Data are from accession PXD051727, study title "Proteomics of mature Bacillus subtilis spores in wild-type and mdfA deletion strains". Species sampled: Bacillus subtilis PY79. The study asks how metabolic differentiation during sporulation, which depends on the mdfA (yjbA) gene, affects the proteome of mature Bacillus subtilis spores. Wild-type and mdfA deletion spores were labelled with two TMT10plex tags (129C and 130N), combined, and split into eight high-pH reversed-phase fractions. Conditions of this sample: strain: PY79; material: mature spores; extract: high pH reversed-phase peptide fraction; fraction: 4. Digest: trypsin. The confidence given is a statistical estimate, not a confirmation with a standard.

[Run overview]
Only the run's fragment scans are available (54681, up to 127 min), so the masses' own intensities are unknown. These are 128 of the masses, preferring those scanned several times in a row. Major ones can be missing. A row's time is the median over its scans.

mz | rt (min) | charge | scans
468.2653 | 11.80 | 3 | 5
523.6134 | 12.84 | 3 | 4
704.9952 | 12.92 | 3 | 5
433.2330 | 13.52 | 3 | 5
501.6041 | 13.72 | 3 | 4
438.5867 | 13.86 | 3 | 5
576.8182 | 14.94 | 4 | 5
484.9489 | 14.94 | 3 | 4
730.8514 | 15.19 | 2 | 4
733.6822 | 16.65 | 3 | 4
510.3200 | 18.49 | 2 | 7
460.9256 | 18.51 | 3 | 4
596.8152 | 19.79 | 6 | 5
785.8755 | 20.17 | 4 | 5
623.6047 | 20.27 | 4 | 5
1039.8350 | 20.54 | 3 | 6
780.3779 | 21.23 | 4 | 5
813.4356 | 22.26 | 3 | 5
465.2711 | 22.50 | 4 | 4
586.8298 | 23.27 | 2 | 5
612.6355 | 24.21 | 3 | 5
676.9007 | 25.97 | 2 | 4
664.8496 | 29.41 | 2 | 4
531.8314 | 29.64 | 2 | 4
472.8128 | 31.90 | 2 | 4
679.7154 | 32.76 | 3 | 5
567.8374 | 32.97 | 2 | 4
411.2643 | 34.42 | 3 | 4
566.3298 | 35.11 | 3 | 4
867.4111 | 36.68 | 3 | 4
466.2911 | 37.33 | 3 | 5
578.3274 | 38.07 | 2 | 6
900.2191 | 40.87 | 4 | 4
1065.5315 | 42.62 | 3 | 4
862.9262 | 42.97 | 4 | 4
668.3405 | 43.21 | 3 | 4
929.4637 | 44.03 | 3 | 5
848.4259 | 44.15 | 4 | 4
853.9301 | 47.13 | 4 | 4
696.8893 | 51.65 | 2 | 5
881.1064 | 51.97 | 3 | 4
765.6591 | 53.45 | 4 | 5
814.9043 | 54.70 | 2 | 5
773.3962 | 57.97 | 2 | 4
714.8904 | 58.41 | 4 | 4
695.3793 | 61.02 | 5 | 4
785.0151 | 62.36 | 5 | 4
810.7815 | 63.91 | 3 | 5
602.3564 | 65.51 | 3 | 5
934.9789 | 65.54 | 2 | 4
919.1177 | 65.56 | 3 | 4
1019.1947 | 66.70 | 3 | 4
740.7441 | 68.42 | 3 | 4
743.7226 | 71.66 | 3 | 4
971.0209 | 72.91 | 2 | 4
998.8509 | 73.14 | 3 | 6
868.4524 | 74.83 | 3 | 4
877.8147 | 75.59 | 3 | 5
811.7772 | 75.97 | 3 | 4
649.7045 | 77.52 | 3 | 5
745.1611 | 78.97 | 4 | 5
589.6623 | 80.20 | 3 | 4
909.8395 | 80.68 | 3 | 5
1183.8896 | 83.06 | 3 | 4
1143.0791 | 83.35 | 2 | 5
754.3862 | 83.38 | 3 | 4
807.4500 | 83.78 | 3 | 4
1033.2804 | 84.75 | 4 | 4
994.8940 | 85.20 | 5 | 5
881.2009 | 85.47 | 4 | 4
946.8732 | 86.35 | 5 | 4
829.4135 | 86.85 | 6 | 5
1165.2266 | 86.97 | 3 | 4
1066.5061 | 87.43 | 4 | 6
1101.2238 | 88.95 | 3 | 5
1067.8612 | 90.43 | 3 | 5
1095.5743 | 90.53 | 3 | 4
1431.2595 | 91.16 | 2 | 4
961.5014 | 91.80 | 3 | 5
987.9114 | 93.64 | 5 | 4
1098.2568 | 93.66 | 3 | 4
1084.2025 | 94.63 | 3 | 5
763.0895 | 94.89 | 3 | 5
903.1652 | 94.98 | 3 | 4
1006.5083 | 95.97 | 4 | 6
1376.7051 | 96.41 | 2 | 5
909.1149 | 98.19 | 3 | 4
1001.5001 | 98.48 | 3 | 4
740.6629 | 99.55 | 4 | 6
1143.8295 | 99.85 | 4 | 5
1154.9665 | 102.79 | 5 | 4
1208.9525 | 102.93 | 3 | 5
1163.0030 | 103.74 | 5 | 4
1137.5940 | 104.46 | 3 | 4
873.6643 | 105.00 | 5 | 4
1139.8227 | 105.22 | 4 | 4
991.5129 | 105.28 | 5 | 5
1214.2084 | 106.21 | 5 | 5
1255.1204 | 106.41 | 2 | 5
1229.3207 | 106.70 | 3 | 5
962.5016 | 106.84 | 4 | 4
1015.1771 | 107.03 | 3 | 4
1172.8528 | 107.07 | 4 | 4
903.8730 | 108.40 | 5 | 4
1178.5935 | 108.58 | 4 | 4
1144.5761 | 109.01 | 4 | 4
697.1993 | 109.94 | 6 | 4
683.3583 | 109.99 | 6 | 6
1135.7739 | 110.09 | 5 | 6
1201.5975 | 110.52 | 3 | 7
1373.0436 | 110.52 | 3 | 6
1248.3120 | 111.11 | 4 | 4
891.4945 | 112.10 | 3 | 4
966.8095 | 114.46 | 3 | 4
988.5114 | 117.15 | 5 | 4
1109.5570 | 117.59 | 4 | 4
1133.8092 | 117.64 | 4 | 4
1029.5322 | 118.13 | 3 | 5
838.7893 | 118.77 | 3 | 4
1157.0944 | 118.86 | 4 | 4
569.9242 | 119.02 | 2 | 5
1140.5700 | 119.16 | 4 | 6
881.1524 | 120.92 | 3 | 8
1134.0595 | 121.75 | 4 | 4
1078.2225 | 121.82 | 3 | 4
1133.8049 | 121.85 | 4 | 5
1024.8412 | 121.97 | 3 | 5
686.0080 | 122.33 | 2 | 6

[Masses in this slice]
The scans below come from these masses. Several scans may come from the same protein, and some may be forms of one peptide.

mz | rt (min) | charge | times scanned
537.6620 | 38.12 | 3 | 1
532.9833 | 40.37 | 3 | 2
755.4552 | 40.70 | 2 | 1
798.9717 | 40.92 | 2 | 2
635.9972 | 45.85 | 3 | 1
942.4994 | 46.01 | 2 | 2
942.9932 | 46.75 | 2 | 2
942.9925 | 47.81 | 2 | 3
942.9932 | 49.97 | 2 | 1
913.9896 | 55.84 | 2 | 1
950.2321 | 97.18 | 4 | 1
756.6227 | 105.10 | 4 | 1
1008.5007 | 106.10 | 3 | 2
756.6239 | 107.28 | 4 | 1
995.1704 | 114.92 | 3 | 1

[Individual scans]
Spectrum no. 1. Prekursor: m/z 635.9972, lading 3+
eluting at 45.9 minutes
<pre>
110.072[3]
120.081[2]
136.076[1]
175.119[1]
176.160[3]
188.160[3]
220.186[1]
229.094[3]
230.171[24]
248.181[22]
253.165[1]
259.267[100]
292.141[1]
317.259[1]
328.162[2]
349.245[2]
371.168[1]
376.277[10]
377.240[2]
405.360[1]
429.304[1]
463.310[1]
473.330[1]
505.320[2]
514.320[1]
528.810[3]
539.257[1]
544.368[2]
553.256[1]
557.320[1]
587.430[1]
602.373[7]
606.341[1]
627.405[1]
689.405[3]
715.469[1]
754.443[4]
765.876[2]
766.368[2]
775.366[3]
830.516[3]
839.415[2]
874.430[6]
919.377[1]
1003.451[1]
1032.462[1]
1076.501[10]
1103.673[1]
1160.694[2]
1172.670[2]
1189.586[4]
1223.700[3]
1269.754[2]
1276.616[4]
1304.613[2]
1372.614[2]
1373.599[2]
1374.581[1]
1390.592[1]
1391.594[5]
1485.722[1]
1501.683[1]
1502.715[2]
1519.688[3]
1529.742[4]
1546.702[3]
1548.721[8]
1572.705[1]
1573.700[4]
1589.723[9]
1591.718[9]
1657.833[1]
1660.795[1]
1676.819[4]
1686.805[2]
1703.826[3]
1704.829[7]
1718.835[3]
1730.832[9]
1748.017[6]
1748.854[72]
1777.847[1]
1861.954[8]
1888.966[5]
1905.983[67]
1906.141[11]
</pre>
Ranked matches: no peptide assigned

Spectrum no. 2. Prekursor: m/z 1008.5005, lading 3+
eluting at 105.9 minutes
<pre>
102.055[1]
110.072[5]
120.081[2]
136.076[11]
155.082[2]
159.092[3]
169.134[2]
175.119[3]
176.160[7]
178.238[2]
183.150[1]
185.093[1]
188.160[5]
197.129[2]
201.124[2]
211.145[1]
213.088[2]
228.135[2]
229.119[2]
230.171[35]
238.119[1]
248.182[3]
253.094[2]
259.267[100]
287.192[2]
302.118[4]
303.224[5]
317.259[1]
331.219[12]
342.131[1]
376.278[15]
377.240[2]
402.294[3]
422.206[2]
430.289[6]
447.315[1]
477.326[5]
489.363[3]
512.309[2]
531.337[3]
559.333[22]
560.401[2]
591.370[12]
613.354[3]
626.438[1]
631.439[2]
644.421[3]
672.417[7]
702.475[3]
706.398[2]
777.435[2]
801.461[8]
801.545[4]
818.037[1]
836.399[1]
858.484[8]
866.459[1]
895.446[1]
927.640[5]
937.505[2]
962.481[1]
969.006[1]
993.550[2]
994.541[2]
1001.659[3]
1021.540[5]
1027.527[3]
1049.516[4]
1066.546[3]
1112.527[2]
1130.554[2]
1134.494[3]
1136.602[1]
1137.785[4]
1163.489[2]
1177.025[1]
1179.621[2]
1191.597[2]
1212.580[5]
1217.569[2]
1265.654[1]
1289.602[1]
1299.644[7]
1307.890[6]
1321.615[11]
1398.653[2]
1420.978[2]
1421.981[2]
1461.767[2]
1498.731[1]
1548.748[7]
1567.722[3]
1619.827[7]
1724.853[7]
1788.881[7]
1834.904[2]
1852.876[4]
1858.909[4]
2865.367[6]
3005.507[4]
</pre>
Ranked matches: unknown

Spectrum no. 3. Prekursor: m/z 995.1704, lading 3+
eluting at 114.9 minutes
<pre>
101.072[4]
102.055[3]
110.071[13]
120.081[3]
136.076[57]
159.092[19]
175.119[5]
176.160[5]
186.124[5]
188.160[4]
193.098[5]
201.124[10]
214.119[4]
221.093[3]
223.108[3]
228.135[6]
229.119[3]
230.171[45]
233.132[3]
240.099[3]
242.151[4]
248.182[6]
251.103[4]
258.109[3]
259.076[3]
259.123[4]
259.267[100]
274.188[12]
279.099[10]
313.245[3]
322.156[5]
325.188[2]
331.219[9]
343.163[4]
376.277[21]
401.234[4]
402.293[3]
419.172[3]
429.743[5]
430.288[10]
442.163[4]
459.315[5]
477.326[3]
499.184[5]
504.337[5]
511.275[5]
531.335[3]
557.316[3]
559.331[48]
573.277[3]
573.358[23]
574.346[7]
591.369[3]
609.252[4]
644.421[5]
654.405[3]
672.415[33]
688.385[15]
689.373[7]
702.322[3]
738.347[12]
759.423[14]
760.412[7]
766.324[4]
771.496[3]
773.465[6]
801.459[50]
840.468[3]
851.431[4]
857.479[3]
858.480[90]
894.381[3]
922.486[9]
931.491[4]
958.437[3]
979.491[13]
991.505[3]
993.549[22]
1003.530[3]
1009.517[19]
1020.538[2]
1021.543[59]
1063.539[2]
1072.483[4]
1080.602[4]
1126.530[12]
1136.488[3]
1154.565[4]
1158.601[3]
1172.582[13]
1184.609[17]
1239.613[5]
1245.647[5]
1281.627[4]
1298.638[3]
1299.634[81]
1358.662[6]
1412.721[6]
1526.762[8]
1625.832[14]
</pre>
Ranked matches: not identified

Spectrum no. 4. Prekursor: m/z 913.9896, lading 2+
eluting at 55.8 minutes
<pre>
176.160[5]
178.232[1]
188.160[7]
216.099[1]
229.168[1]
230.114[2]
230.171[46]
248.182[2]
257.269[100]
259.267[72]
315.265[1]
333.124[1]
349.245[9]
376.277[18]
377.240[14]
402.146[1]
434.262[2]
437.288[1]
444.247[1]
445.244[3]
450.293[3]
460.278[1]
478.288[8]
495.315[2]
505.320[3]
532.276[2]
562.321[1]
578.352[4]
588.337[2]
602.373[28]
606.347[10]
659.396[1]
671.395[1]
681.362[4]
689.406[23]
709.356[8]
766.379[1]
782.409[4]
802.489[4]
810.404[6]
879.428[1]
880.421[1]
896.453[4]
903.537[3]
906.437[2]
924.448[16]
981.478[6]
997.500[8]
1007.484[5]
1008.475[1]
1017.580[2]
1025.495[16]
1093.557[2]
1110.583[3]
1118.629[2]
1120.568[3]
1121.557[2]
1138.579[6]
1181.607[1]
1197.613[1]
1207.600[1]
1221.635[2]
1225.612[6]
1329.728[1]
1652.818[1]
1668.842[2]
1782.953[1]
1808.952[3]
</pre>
Ranked matches:
1) [TMT6plex]-FTQCTNTISPEK[TMT6plex] [0.99]
Source protein: Spore coat protein E (cotE, P14016)
Peak labels:
| m/z | ion |
|---|---|
| 376.277 | y1 |
| 505.320 | y2 |
| 602.373 | y3 |
| 689.406 | y4 |
| 802.489 | y5 |
| 903.537 | y6 |
| 1017.580 | y7 |
| 1118.629 | y8 |
| 1221.635 | y9 |
| 377.240 | b1 |
| 478.288 | b2 |
| 606.347 | b3 |
| 709.356 | b4 |
| 810.404 | b5 |
| 924.448 | b6 |
| 1025.495 | b7 |
| 1138.579 | b8 |
| 1225.612 | b9 |
| 671.395 | y4-H2O |
| 460.278 | b2-H2O |
| 588.337 | b3-H2O |
| 906.437 | b6-H2O |
| 1007.484 | b7-H2O |
| 1008.475 | b7-NH3 |
| 1120.568 | b8-H2O |
| 1121.557 | b8-NH3 |
| 1207.600 | b9-H2O |
| 349.245 | a1 |
| 450.293 | a2 |
| 578.352 | a3 |
| 681.362 | a4 |
| 782.409 | a5 |
| 896.453 | a6 |
| 997.500 | a7 |
| 1110.583 | a8 |
| 1197.613 | a9 |
| 216.099 | internal TN |
| 230.114 | internal TQ |
| 333.124 | internal TQC |
| 230.171 | cleaved tag |

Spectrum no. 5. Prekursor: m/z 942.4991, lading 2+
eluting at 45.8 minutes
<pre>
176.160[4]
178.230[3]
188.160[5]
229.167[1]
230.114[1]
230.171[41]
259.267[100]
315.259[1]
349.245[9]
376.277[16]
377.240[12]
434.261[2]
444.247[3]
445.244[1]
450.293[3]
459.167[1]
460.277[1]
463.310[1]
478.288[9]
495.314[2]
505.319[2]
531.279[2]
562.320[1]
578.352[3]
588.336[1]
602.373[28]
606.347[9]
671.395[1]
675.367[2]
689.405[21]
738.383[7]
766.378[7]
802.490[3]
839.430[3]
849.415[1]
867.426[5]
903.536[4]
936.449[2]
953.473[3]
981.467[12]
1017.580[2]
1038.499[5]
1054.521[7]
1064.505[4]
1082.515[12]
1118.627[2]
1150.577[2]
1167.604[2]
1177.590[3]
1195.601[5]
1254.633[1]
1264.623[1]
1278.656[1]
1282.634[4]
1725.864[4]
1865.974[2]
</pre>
Relative to scan 4, this peptide measures about 57.02 Da heavier. The peaks in common include that scan's y1, y2, y3, y4, y5, y6, y7 and y8. Shifted by that mass: that scan's b4 to 766.378, b5 to 867.426, b6 to 981.467, b7 to 1082.515, b8 to 1195.601.
Ranked matches:
1) [TMT6plex]-FTQC[Carbamidomethyl]TNTISPEK[TMT6plex] [0.99]
Source protein: Spore coat protein E (cotE, P14016)
Peak labels:
| m/z | ion |
|---|---|
| 376.277 | y1 |
| 505.319 | y2 |
| 602.373 | y3 |
| 689.405 | y4 |
| 802.490 | y5 |
| 903.536 | y6 |
| 1017.580 | y7 |
| 1118.627 | y8 |
| 1278.656 | y9 |
| 377.240 | b1 |
| 478.288 | b2 |
| 606.347 | b3 |
| 766.378 | b4 |
| 867.426 | b5 |
| 981.467 | b6 |
| 1082.515 | b7 |
| 1195.601 | b8 |
| 1282.634 | b9 |
| 671.395 | y4-H2O |
| 460.277 | b2-H2O |
| 588.336 | b3-H2O |
| 849.415 | b5-H2O |
| 1064.505 | b7-H2O |
| 1177.590 | b8-H2O |
| 1264.623 | b9-H2O |
| 349.245 | a1 |
| 450.293 | a2 |
| 578.352 | a3 |
| 738.383 | a4 |
| 839.430 | a5 |
| 953.473 | a6 |
| 1054.521 | a7 |
| 1167.604 | a8 |
| 1254.633 | a9 |
| 230.114 | internal TQ |
| 230.171 | cleaved tag |

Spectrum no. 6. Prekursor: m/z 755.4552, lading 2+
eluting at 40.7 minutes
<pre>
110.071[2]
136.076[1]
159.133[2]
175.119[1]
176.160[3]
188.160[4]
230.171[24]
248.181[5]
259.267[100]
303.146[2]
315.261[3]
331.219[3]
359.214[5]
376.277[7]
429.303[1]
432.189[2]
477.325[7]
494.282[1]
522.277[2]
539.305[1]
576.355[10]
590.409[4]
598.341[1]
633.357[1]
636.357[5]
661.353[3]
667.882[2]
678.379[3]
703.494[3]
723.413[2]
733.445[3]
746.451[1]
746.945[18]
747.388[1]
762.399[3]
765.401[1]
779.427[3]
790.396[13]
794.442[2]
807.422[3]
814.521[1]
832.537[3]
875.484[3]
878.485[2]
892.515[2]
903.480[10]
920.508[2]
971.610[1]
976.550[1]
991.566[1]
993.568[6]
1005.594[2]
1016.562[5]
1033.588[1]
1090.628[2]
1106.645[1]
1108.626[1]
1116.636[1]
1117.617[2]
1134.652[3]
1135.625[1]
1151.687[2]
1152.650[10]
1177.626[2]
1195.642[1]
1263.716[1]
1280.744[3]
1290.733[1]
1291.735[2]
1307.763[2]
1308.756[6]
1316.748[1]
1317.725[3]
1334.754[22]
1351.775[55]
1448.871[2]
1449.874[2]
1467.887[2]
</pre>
Ranked matches:
1) [TMT6plex]-EYREIITK[TMT6plex] [0.99]
Source protein: Spore coat protein E (cotE, P14016)
Peak labels:
| m/z | ion |
|---|---|
| 376.277 | y1 |
| 477.325 | y2 |
| 590.409 | y3 |
| 703.494 | y4 |
| 832.537 | y5 |
| 576.355 | y7²⁺ |
| 359.214 | b1 |
| 522.277 | b2 |
| 678.379 | b3 |
| 807.422 | b4 |
| 920.508 | b5 |
| 1033.588 | b6 |
| 814.521 | y5-H2O |
| 971.610 | y6-NH3 |
| 661.353 | b3-NH3 |
| 790.396 | b4-NH3 |
| 903.480 | b5-NH3 |
| 1016.562 | b6-NH3 |
| 1116.636 | b7-H2O |
| 1117.617 | b7-NH3 |
| 331.219 | a1 |
| 494.282 | a2 |
| 779.427 | a4 |
| 892.515 | a5 |
| 1005.594 | a6 |
| 746.451 | precursor-H2O²⁺ |
| 746.945 | precursor-NH3²⁺ |
| 136.076 | Y immonium |
| 230.171 | cleaved tag |

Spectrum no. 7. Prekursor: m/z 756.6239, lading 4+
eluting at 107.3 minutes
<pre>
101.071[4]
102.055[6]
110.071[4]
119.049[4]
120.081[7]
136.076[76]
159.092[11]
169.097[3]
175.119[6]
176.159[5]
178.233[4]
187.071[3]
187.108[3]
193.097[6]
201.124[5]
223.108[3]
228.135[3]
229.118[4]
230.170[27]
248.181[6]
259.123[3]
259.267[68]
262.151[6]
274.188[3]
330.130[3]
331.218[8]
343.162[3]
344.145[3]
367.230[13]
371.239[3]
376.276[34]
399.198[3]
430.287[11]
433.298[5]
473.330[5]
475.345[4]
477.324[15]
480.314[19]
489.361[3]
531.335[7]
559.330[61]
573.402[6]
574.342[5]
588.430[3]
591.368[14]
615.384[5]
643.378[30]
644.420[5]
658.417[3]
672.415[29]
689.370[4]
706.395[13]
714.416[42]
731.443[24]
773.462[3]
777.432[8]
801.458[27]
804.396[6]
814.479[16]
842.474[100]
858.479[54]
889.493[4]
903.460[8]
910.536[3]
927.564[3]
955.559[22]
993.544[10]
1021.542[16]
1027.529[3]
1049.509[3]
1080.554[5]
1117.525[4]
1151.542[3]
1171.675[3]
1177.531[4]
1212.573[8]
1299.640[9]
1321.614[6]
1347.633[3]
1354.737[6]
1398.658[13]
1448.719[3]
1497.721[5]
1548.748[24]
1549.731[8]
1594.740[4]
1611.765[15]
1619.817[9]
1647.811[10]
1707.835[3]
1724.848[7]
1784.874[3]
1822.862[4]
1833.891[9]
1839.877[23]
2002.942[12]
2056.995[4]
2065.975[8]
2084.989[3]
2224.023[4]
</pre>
Ranked matches: none found

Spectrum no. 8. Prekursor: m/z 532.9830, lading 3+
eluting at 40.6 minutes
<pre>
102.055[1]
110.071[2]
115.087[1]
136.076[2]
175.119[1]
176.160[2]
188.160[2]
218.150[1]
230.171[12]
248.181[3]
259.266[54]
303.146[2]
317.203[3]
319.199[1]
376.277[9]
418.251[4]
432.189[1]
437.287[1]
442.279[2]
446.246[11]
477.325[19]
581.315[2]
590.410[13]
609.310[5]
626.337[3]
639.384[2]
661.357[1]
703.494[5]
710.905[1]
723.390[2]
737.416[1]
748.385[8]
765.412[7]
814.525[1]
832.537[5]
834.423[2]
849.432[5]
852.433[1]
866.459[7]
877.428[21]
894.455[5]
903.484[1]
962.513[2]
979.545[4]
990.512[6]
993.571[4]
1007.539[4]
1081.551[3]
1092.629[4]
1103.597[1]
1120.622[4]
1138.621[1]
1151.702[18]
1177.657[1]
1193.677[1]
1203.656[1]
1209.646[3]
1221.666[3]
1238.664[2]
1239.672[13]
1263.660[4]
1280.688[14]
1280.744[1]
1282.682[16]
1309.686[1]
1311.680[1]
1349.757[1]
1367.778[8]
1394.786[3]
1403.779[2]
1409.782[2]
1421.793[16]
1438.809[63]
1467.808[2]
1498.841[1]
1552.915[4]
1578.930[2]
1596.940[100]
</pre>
Against scan 6, the neutral mass is about 87.03 Da heavier. Shared peaks include that scan's y1, y2, y3, y4 and y5. Moved by the same mass: scan 6's b1 to 446.246 (b2 here), b2 to 609.310 (b3 here), b3 to 765.412 (b4 here), b4 to 894.455 (b5 here), b5 to 1007.539 (b6 here).
Ranked matches:
1) [TMT6plex]-SEYREIITK[TMT6plex] [0.99]
Source protein: Spore coat protein E (cotE, P14016)
Peak labels:
| m/z | ion |
|---|---|
| 376.277 | y1 |
| 477.325 | y2 |
| 590.410 | y3 |
| 703.494 | y4 |
| 832.537 | y5 |
| 1151.702 | y7 |
| 1280.744 | y8 |
| 317.203 | b1 |
| 446.246 | b2 |
| 609.310 | b3 |
| 765.412 | b4 |
| 894.455 | b5 |
| 1007.539 | b6 |
| 1120.622 | b7 |
| 1221.666 | b8 |
| 814.525 | y5-H2O |
| 748.385 | b4-NH3 |
| 877.428 | b5-NH3 |
| 990.512 | b6-NH3 |
| 1103.597 | b7-NH3 |
| 1203.656 | b8-H2O |
| 418.251 | a2 |
| 581.315 | a3 |
| 737.416 | a4 |
| 866.459 | a5 |
| 979.545 | a6 |
| 1092.629 | a7 |
| 1193.677 | a8 |
| 1596.940 | precursor |
| 102.055 | E immonium |
| 136.076 | Y immonium |
| 230.171 | cleaved tag |

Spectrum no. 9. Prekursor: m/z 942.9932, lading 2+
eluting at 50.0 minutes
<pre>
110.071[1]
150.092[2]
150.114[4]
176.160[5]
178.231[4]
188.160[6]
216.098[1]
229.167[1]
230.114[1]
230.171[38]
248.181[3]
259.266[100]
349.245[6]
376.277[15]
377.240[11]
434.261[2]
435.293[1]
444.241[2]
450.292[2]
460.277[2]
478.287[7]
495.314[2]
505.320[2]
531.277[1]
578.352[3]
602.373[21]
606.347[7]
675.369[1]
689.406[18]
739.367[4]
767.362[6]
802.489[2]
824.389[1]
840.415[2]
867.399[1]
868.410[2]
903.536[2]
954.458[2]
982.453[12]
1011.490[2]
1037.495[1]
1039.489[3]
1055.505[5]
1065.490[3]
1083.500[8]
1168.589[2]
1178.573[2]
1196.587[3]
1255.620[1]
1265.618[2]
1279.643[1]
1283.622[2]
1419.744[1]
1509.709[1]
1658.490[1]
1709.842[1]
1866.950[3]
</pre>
Relative to scan 5, the neutral mass is about 0.99 Da heavier. The peaks in common include that scan's b2, b3, y1, y2, y3, y4, y5 and y6. Shifted by that mass: scan 5's b6 to 982.453, b7 to 1083.500, b8 to 1196.587, b9 to 1283.622, y9 to 1279.643.
Ranked matches:
1) [TMT6plex]-FTQC[Carbamidomethyl]TN[Deamidated]TISPEK[TMT6plex] [0.80]
2) [TMT6plex]-FTQ[Deamidated]C[Carbamidomethyl]TNTISPEK[TMT6plex] [0.10]
These differ only in where the modification sits.
Source protein: Spore coat protein E (cotE, P14016)
Peak labels under the best match:
| m/z | ion |
|---|---|
| 376.277 | y1 |
| 505.320 | y2 |
| 602.373 | y3 |
| 689.406 | y4 |
| 802.489 | y5 |
| 903.536 | y6 |
| 1279.643 | y9 |
| 377.240 | b1 |
| 478.287 | b2 |
| 606.347 | b3 |
| 982.453 | b6 |
| 1083.500 | b7 |
| 1196.587 | b8 |
| 1283.622 | b9 |
| 1509.709 | b11 |
| 460.277 | b2-H2O |
| 1065.490 | b7-H2O |
| 1178.573 | b8-H2O |
| 349.245 | a1 |
| 450.292 | a2 |
| 578.352 | a3 |
| 954.458 | a6 |
| 1055.505 | a7 |
| 1168.589 | a8 |
| 1255.620 | a9 |
| 230.171 | cleaved tag |

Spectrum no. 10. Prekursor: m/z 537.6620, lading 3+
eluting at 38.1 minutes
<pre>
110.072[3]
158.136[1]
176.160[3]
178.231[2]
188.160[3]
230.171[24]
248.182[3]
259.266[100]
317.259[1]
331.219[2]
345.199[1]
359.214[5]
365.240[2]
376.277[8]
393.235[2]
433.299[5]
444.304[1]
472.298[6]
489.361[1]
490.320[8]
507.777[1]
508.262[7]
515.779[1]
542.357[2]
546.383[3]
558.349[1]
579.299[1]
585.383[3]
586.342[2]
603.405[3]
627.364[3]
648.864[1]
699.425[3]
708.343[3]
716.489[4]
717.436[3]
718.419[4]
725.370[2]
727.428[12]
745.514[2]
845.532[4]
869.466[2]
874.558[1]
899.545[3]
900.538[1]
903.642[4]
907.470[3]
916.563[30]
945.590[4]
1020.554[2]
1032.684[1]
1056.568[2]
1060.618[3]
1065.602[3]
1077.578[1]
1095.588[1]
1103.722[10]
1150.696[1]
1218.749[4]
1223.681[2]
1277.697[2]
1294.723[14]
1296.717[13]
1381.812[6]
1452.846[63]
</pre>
Ranked matches:
1) [TMT6plex]-YDAEK[TMT6plex]IGK[TMT6plex] [0.90]
Source protein: Spore coat protein E (cotE, P14016)
Peak labels:
| m/z | ion |
|---|---|
| 376.277 | y1 |
| 433.299 | y2 |
| 546.383 | y3 |
| 903.642 | y4 |
| 1032.684 | y5 |
| 1103.722 | y6 |
| 1218.749 | y7 |
| 393.235 | b1 |
| 508.262 | b2 |
| 579.299 | b3 |
| 708.343 | b4 |
| 1065.602 | b5 |
| 365.240 | a1 |
| 230.171 | cleaved tag |

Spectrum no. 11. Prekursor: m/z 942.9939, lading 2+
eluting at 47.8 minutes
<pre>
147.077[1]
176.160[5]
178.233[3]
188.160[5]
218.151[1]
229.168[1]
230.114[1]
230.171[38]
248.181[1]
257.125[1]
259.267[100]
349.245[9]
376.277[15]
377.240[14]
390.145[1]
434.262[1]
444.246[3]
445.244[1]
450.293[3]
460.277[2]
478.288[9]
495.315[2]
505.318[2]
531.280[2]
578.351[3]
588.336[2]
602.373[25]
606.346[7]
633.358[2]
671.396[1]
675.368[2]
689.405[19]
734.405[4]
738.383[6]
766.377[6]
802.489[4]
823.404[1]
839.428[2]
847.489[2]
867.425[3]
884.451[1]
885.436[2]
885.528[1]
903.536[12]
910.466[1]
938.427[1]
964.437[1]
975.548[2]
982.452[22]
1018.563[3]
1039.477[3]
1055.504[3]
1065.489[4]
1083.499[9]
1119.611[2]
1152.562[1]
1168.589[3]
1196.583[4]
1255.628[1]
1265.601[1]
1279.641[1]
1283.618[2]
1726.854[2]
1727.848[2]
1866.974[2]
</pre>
Compared with scan 5, this peptide measures about 0.99 Da heavier. Shared peaks include that scan's b4, b5, y1, y2, y3, y4, y5 and y6. Moved by the same mass: scan 5's b6 to 982.452, b7 to 1083.499, b8 to 1196.583, b9 to 1283.618, y7 to 1018.563.
Ranked matches:
1) [TMT6plex]-FTQC[Carbamidomethyl]TN[Deamidated]TISPEK[TMT6plex] [0.99]
Source protein: Spore coat protein E (cotE, P14016)
Peak labels:
| m/z | ion |
|---|---|
| 376.277 | y1 |
| 505.318 | y2 |
| 602.373 | y3 |
| 689.405 | y4 |
| 802.489 | y5 |
| 903.536 | y6 |
| 1018.563 | y7 |
| 1119.611 | y8 |
| 1279.641 | y9 |
| 377.240 | b1 |
| 478.288 | b2 |
| 606.346 | b3 |
| 766.377 | b4 |
| 867.425 | b5 |
| 982.452 | b6 |
| 1083.499 | b7 |
| 1196.583 | b8 |
| 1283.618 | b9 |
| 671.396 | y4-H2O |
| 885.528 | y6-H2O |
| 460.277 | b2-H2O |
| 588.336 | b3-H2O |
| 964.437 | b6-H2O |
| 1065.489 | b7-H2O |
| 1265.601 | b9-H2O |
| 349.245 | a1 |
| 450.293 | a2 |
| 578.351 | a3 |
| 738.383 | a4 |
| 839.428 | a5 |
| 1055.504 | a7 |
| 1168.589 | a8 |
| 1255.628 | a9 |
| 230.114 | internal TQ |
| 390.145 | internal TQC[Carbamidomethyl] |
| 230.171 | cleaved tag |

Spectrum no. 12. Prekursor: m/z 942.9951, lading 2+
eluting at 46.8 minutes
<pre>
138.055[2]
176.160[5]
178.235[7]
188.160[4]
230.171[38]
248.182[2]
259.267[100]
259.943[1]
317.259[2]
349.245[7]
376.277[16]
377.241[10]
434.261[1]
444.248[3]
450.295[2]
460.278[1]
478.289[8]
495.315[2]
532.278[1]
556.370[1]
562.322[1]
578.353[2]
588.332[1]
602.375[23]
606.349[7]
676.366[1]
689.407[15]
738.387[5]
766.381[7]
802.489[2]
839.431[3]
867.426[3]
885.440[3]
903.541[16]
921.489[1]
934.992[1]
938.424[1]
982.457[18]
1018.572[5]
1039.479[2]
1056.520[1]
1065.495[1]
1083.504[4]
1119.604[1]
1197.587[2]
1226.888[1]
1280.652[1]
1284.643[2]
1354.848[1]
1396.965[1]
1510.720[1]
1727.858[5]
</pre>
The same precursor as scan 11. Shared peaks include scan 11's b6, b7, y1, y3, y4, y5, y6 and y7.
Ranked matches:
1) [TMT6plex]-FTQC[Carbamidomethyl]TN[Deamidated]TISPEK[TMT6plex] [0.99]
Source protein: Spore coat protein E (cotE, P14016)
Peak labels:
| m/z | ion |
|---|---|
| 376.277 | y1 |
| 602.375 | y3 |
| 689.407 | y4 |
| 802.489 | y5 |
| 903.541 | y6 |
| 1018.572 | y7 |
| 377.241 | b1 |
| 478.289 | b2 |
| 606.349 | b3 |
| 766.381 | b4 |
| 867.426 | b5 |
| 982.457 | b6 |
| 1083.504 | b7 |
| 460.278 | b2-H2O |
| 588.332 | b3-H2O |
| 1065.495 | b7-H2O |
| 349.245 | a1 |
| 450.295 | a2 |
| 578.353 | a3 |
| 738.387 | a4 |
| 839.431 | a5 |
| 230.171 | cleaved tag |

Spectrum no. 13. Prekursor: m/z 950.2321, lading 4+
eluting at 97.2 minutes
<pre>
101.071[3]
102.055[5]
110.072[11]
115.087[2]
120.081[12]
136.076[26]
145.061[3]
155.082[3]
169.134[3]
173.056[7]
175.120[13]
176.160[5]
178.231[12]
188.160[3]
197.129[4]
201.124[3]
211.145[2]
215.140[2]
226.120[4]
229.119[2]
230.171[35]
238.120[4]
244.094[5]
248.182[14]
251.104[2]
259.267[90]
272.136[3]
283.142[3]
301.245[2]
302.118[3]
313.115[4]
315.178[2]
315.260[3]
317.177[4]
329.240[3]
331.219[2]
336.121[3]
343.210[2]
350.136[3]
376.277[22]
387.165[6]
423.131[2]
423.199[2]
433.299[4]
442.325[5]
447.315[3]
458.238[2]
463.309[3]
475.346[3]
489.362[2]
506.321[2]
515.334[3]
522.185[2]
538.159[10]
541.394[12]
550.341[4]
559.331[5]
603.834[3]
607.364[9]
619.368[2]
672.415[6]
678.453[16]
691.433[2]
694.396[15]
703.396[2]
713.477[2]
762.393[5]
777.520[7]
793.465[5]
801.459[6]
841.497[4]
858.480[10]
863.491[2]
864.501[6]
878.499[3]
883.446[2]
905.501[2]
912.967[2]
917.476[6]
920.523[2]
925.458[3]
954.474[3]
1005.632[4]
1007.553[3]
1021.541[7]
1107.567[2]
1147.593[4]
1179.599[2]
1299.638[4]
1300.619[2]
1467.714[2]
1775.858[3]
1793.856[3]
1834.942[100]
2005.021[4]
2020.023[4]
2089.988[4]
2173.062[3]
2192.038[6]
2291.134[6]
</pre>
Ranked matches: unassigned

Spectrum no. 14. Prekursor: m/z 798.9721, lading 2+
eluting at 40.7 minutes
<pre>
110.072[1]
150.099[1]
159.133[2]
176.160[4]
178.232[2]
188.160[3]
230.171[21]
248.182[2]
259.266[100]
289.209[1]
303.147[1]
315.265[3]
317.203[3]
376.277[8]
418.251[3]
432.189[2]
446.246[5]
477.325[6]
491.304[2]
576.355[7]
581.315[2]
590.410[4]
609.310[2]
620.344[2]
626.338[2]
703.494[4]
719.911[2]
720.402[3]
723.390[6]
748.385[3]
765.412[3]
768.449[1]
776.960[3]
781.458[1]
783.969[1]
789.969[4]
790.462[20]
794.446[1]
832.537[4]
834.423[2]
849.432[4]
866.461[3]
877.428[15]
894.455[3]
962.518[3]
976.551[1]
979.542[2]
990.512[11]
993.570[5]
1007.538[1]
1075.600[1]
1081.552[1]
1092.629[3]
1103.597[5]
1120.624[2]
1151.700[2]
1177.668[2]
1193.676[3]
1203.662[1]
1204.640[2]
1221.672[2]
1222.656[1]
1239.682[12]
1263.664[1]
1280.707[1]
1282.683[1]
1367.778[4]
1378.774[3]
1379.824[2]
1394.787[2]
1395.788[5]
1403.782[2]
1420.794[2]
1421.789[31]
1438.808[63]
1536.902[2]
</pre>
The same neutral mass as scan 8, at another charge and at about the same time. Shared peaks include that scan's b7, b8, y1, y2, y3, y4, y5 and y7.
Ranked matches:
1) [TMT6plex]-SEYREIITK[TMT6plex] [0.99]
Source protein: Spore coat protein E (cotE, P14016)
Peak labels:
| m/z | ion |
|---|---|
| 376.277 | y1 |
| 477.325 | y2 |
| 590.410 | y3 |
| 703.494 | y4 |
| 832.537 | y5 |
| 1151.700 | y7 |
| 576.355 | y7²⁺ |
| 317.203 | b1 |
| 446.246 | b2 |
| 609.310 | b3 |
| 765.412 | b4 |
| 894.455 | b5 |
| 1007.538 | b6 |
| 1120.624 | b7 |
| 1221.672 | b8 |
| 748.385 | b4-NH3 |
| 877.428 | b5-NH3 |
| 990.512 | b6-NH3 |
| 1103.597 | b7-NH3 |
| 1203.662 | b8-H2O |
| 1204.640 | b8-NH3 |
| 289.209 | a1 |
| 418.251 | a2 |
| 581.315 | a3 |
| 866.461 | a5 |
| 979.542 | a6 |
| 1092.629 | a7 |
| 1193.676 | a8 |
| 789.969 | precursor-H2O²⁺ |
| 790.462 | precursor-NH3²⁺ |
| 230.171 | cleaved tag |

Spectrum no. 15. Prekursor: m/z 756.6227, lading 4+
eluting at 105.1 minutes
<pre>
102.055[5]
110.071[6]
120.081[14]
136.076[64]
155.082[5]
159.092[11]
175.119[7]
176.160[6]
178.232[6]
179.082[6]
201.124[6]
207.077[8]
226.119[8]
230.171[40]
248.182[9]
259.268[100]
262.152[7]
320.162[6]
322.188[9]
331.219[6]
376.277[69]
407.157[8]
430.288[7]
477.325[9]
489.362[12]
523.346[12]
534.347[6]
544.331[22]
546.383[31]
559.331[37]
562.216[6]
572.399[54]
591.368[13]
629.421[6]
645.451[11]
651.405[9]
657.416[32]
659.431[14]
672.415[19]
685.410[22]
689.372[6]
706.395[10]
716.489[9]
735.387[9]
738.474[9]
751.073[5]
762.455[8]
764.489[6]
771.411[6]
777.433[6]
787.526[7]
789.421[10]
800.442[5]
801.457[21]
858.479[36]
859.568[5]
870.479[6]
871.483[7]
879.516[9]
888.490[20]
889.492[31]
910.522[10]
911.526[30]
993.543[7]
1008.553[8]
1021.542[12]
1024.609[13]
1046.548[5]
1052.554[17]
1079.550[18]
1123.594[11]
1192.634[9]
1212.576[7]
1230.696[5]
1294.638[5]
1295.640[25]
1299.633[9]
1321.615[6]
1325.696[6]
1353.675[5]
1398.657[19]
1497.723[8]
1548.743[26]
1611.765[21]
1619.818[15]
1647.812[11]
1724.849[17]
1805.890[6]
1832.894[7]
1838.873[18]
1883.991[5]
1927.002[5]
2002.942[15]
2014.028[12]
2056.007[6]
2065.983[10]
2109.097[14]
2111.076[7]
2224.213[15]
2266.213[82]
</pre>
Ranked matches: no confident match

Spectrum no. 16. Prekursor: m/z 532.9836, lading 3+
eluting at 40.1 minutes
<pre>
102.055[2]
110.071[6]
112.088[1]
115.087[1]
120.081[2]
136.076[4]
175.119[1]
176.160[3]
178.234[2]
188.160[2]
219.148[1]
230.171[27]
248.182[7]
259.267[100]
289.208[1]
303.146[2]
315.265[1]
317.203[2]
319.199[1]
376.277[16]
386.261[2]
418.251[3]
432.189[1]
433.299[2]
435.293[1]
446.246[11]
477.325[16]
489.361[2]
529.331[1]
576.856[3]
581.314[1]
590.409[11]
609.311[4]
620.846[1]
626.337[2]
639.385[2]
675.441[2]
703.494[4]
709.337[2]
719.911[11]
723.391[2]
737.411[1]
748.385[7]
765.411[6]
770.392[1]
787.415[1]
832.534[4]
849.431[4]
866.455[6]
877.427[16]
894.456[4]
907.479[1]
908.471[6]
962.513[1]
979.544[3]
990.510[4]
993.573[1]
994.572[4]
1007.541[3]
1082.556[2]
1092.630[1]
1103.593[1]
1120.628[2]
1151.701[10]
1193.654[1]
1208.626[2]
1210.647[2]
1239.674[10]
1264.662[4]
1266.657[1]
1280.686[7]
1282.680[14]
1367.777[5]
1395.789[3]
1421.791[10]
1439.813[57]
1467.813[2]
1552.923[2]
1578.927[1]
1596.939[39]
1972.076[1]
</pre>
The same neutral mass as scan 14, in a different charge state. Recurring here: scan 14's b6, b7, y1, y2, y3, y4, y5 and y7.
Ranked matches:
1) [TMT6plex]-SEYREIITK[TMT6plex] [0.99]
Source protein: Spore coat protein E (cotE, P14016)
Peak labels:
| m/z | ion |
|---|---|
| 376.277 | y1 |
| 477.325 | y2 |
| 590.409 | y3 |
| 703.494 | y4 |
| 832.534 | y5 |
| 1151.701 | y7 |
| 317.203 | b1 |
| 446.246 | b2 |
| 609.311 | b3 |
| 765.411 | b4 |
| 894.456 | b5 |
| 1007.541 | b6 |
| 1120.628 | b7 |
| 748.385 | b4-NH3 |
| 877.427 | b5-NH3 |
| 990.510 | b6-NH3 |
| 1103.593 | b7-NH3 |
| 289.208 | a1 |
| 418.251 | a2 |
| 581.314 | a3 |
| 866.455 | a5 |
| 979.544 | a6 |
| 1092.630 | a7 |
| 1596.939 | precursor |
| 102.055 | E immonium |
| 112.088 | R-NH3 immonium |
| 136.076 | Y immonium |
| 230.171 | cleaved tag |

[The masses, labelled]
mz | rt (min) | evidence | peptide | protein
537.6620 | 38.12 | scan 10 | [TMT6plex]-YDAEK[TMT6plex]IGK[TMT6plex] | cotE
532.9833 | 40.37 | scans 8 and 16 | [TMT6plex]-SEYREIITK[TMT6plex] | cotE
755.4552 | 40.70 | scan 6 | [TMT6plex]-EYREIITK[TMT6plex] | cotE
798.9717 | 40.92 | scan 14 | [TMT6plex]-SEYREIITK[TMT6plex] | cotE
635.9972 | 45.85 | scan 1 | unknown | -
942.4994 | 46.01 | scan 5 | [TMT6plex]-FTQC[Carbamidomethyl]TNTISPEK[TMT6plex] | cotE
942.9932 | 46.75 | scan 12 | [TMT6plex]-FTQC[Carbamidomethyl]TN[Deamidated]TISPEK[TMT6plex] | cotE
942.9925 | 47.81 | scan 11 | [TMT6plex]-FTQC[Carbamidomethyl]TN[Deamidated]TISPEK[TMT6plex] | cotE
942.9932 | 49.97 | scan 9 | [TMT6plex]-FTQC[Carbamidomethyl]TN[Deamidated]TISPEK[TMT6plex] (site uncertain) | cotE
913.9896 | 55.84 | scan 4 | [TMT6plex]-FTQCTNTISPEK[TMT6plex] | cotE
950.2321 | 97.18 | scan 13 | unknown | -
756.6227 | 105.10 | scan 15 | unknown | -
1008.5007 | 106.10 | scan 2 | unknown | -
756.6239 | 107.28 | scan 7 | unknown | -
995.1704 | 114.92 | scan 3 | unknown | -

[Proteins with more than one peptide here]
- Scans 4, 5, 6, 8, 9, 10, 11, 12, 14 and 16: 4 peptides of Spore coat protein E (cotE, P14016). These scans cover residues 2-10, 19-30 and 45-52 of its 181 residues.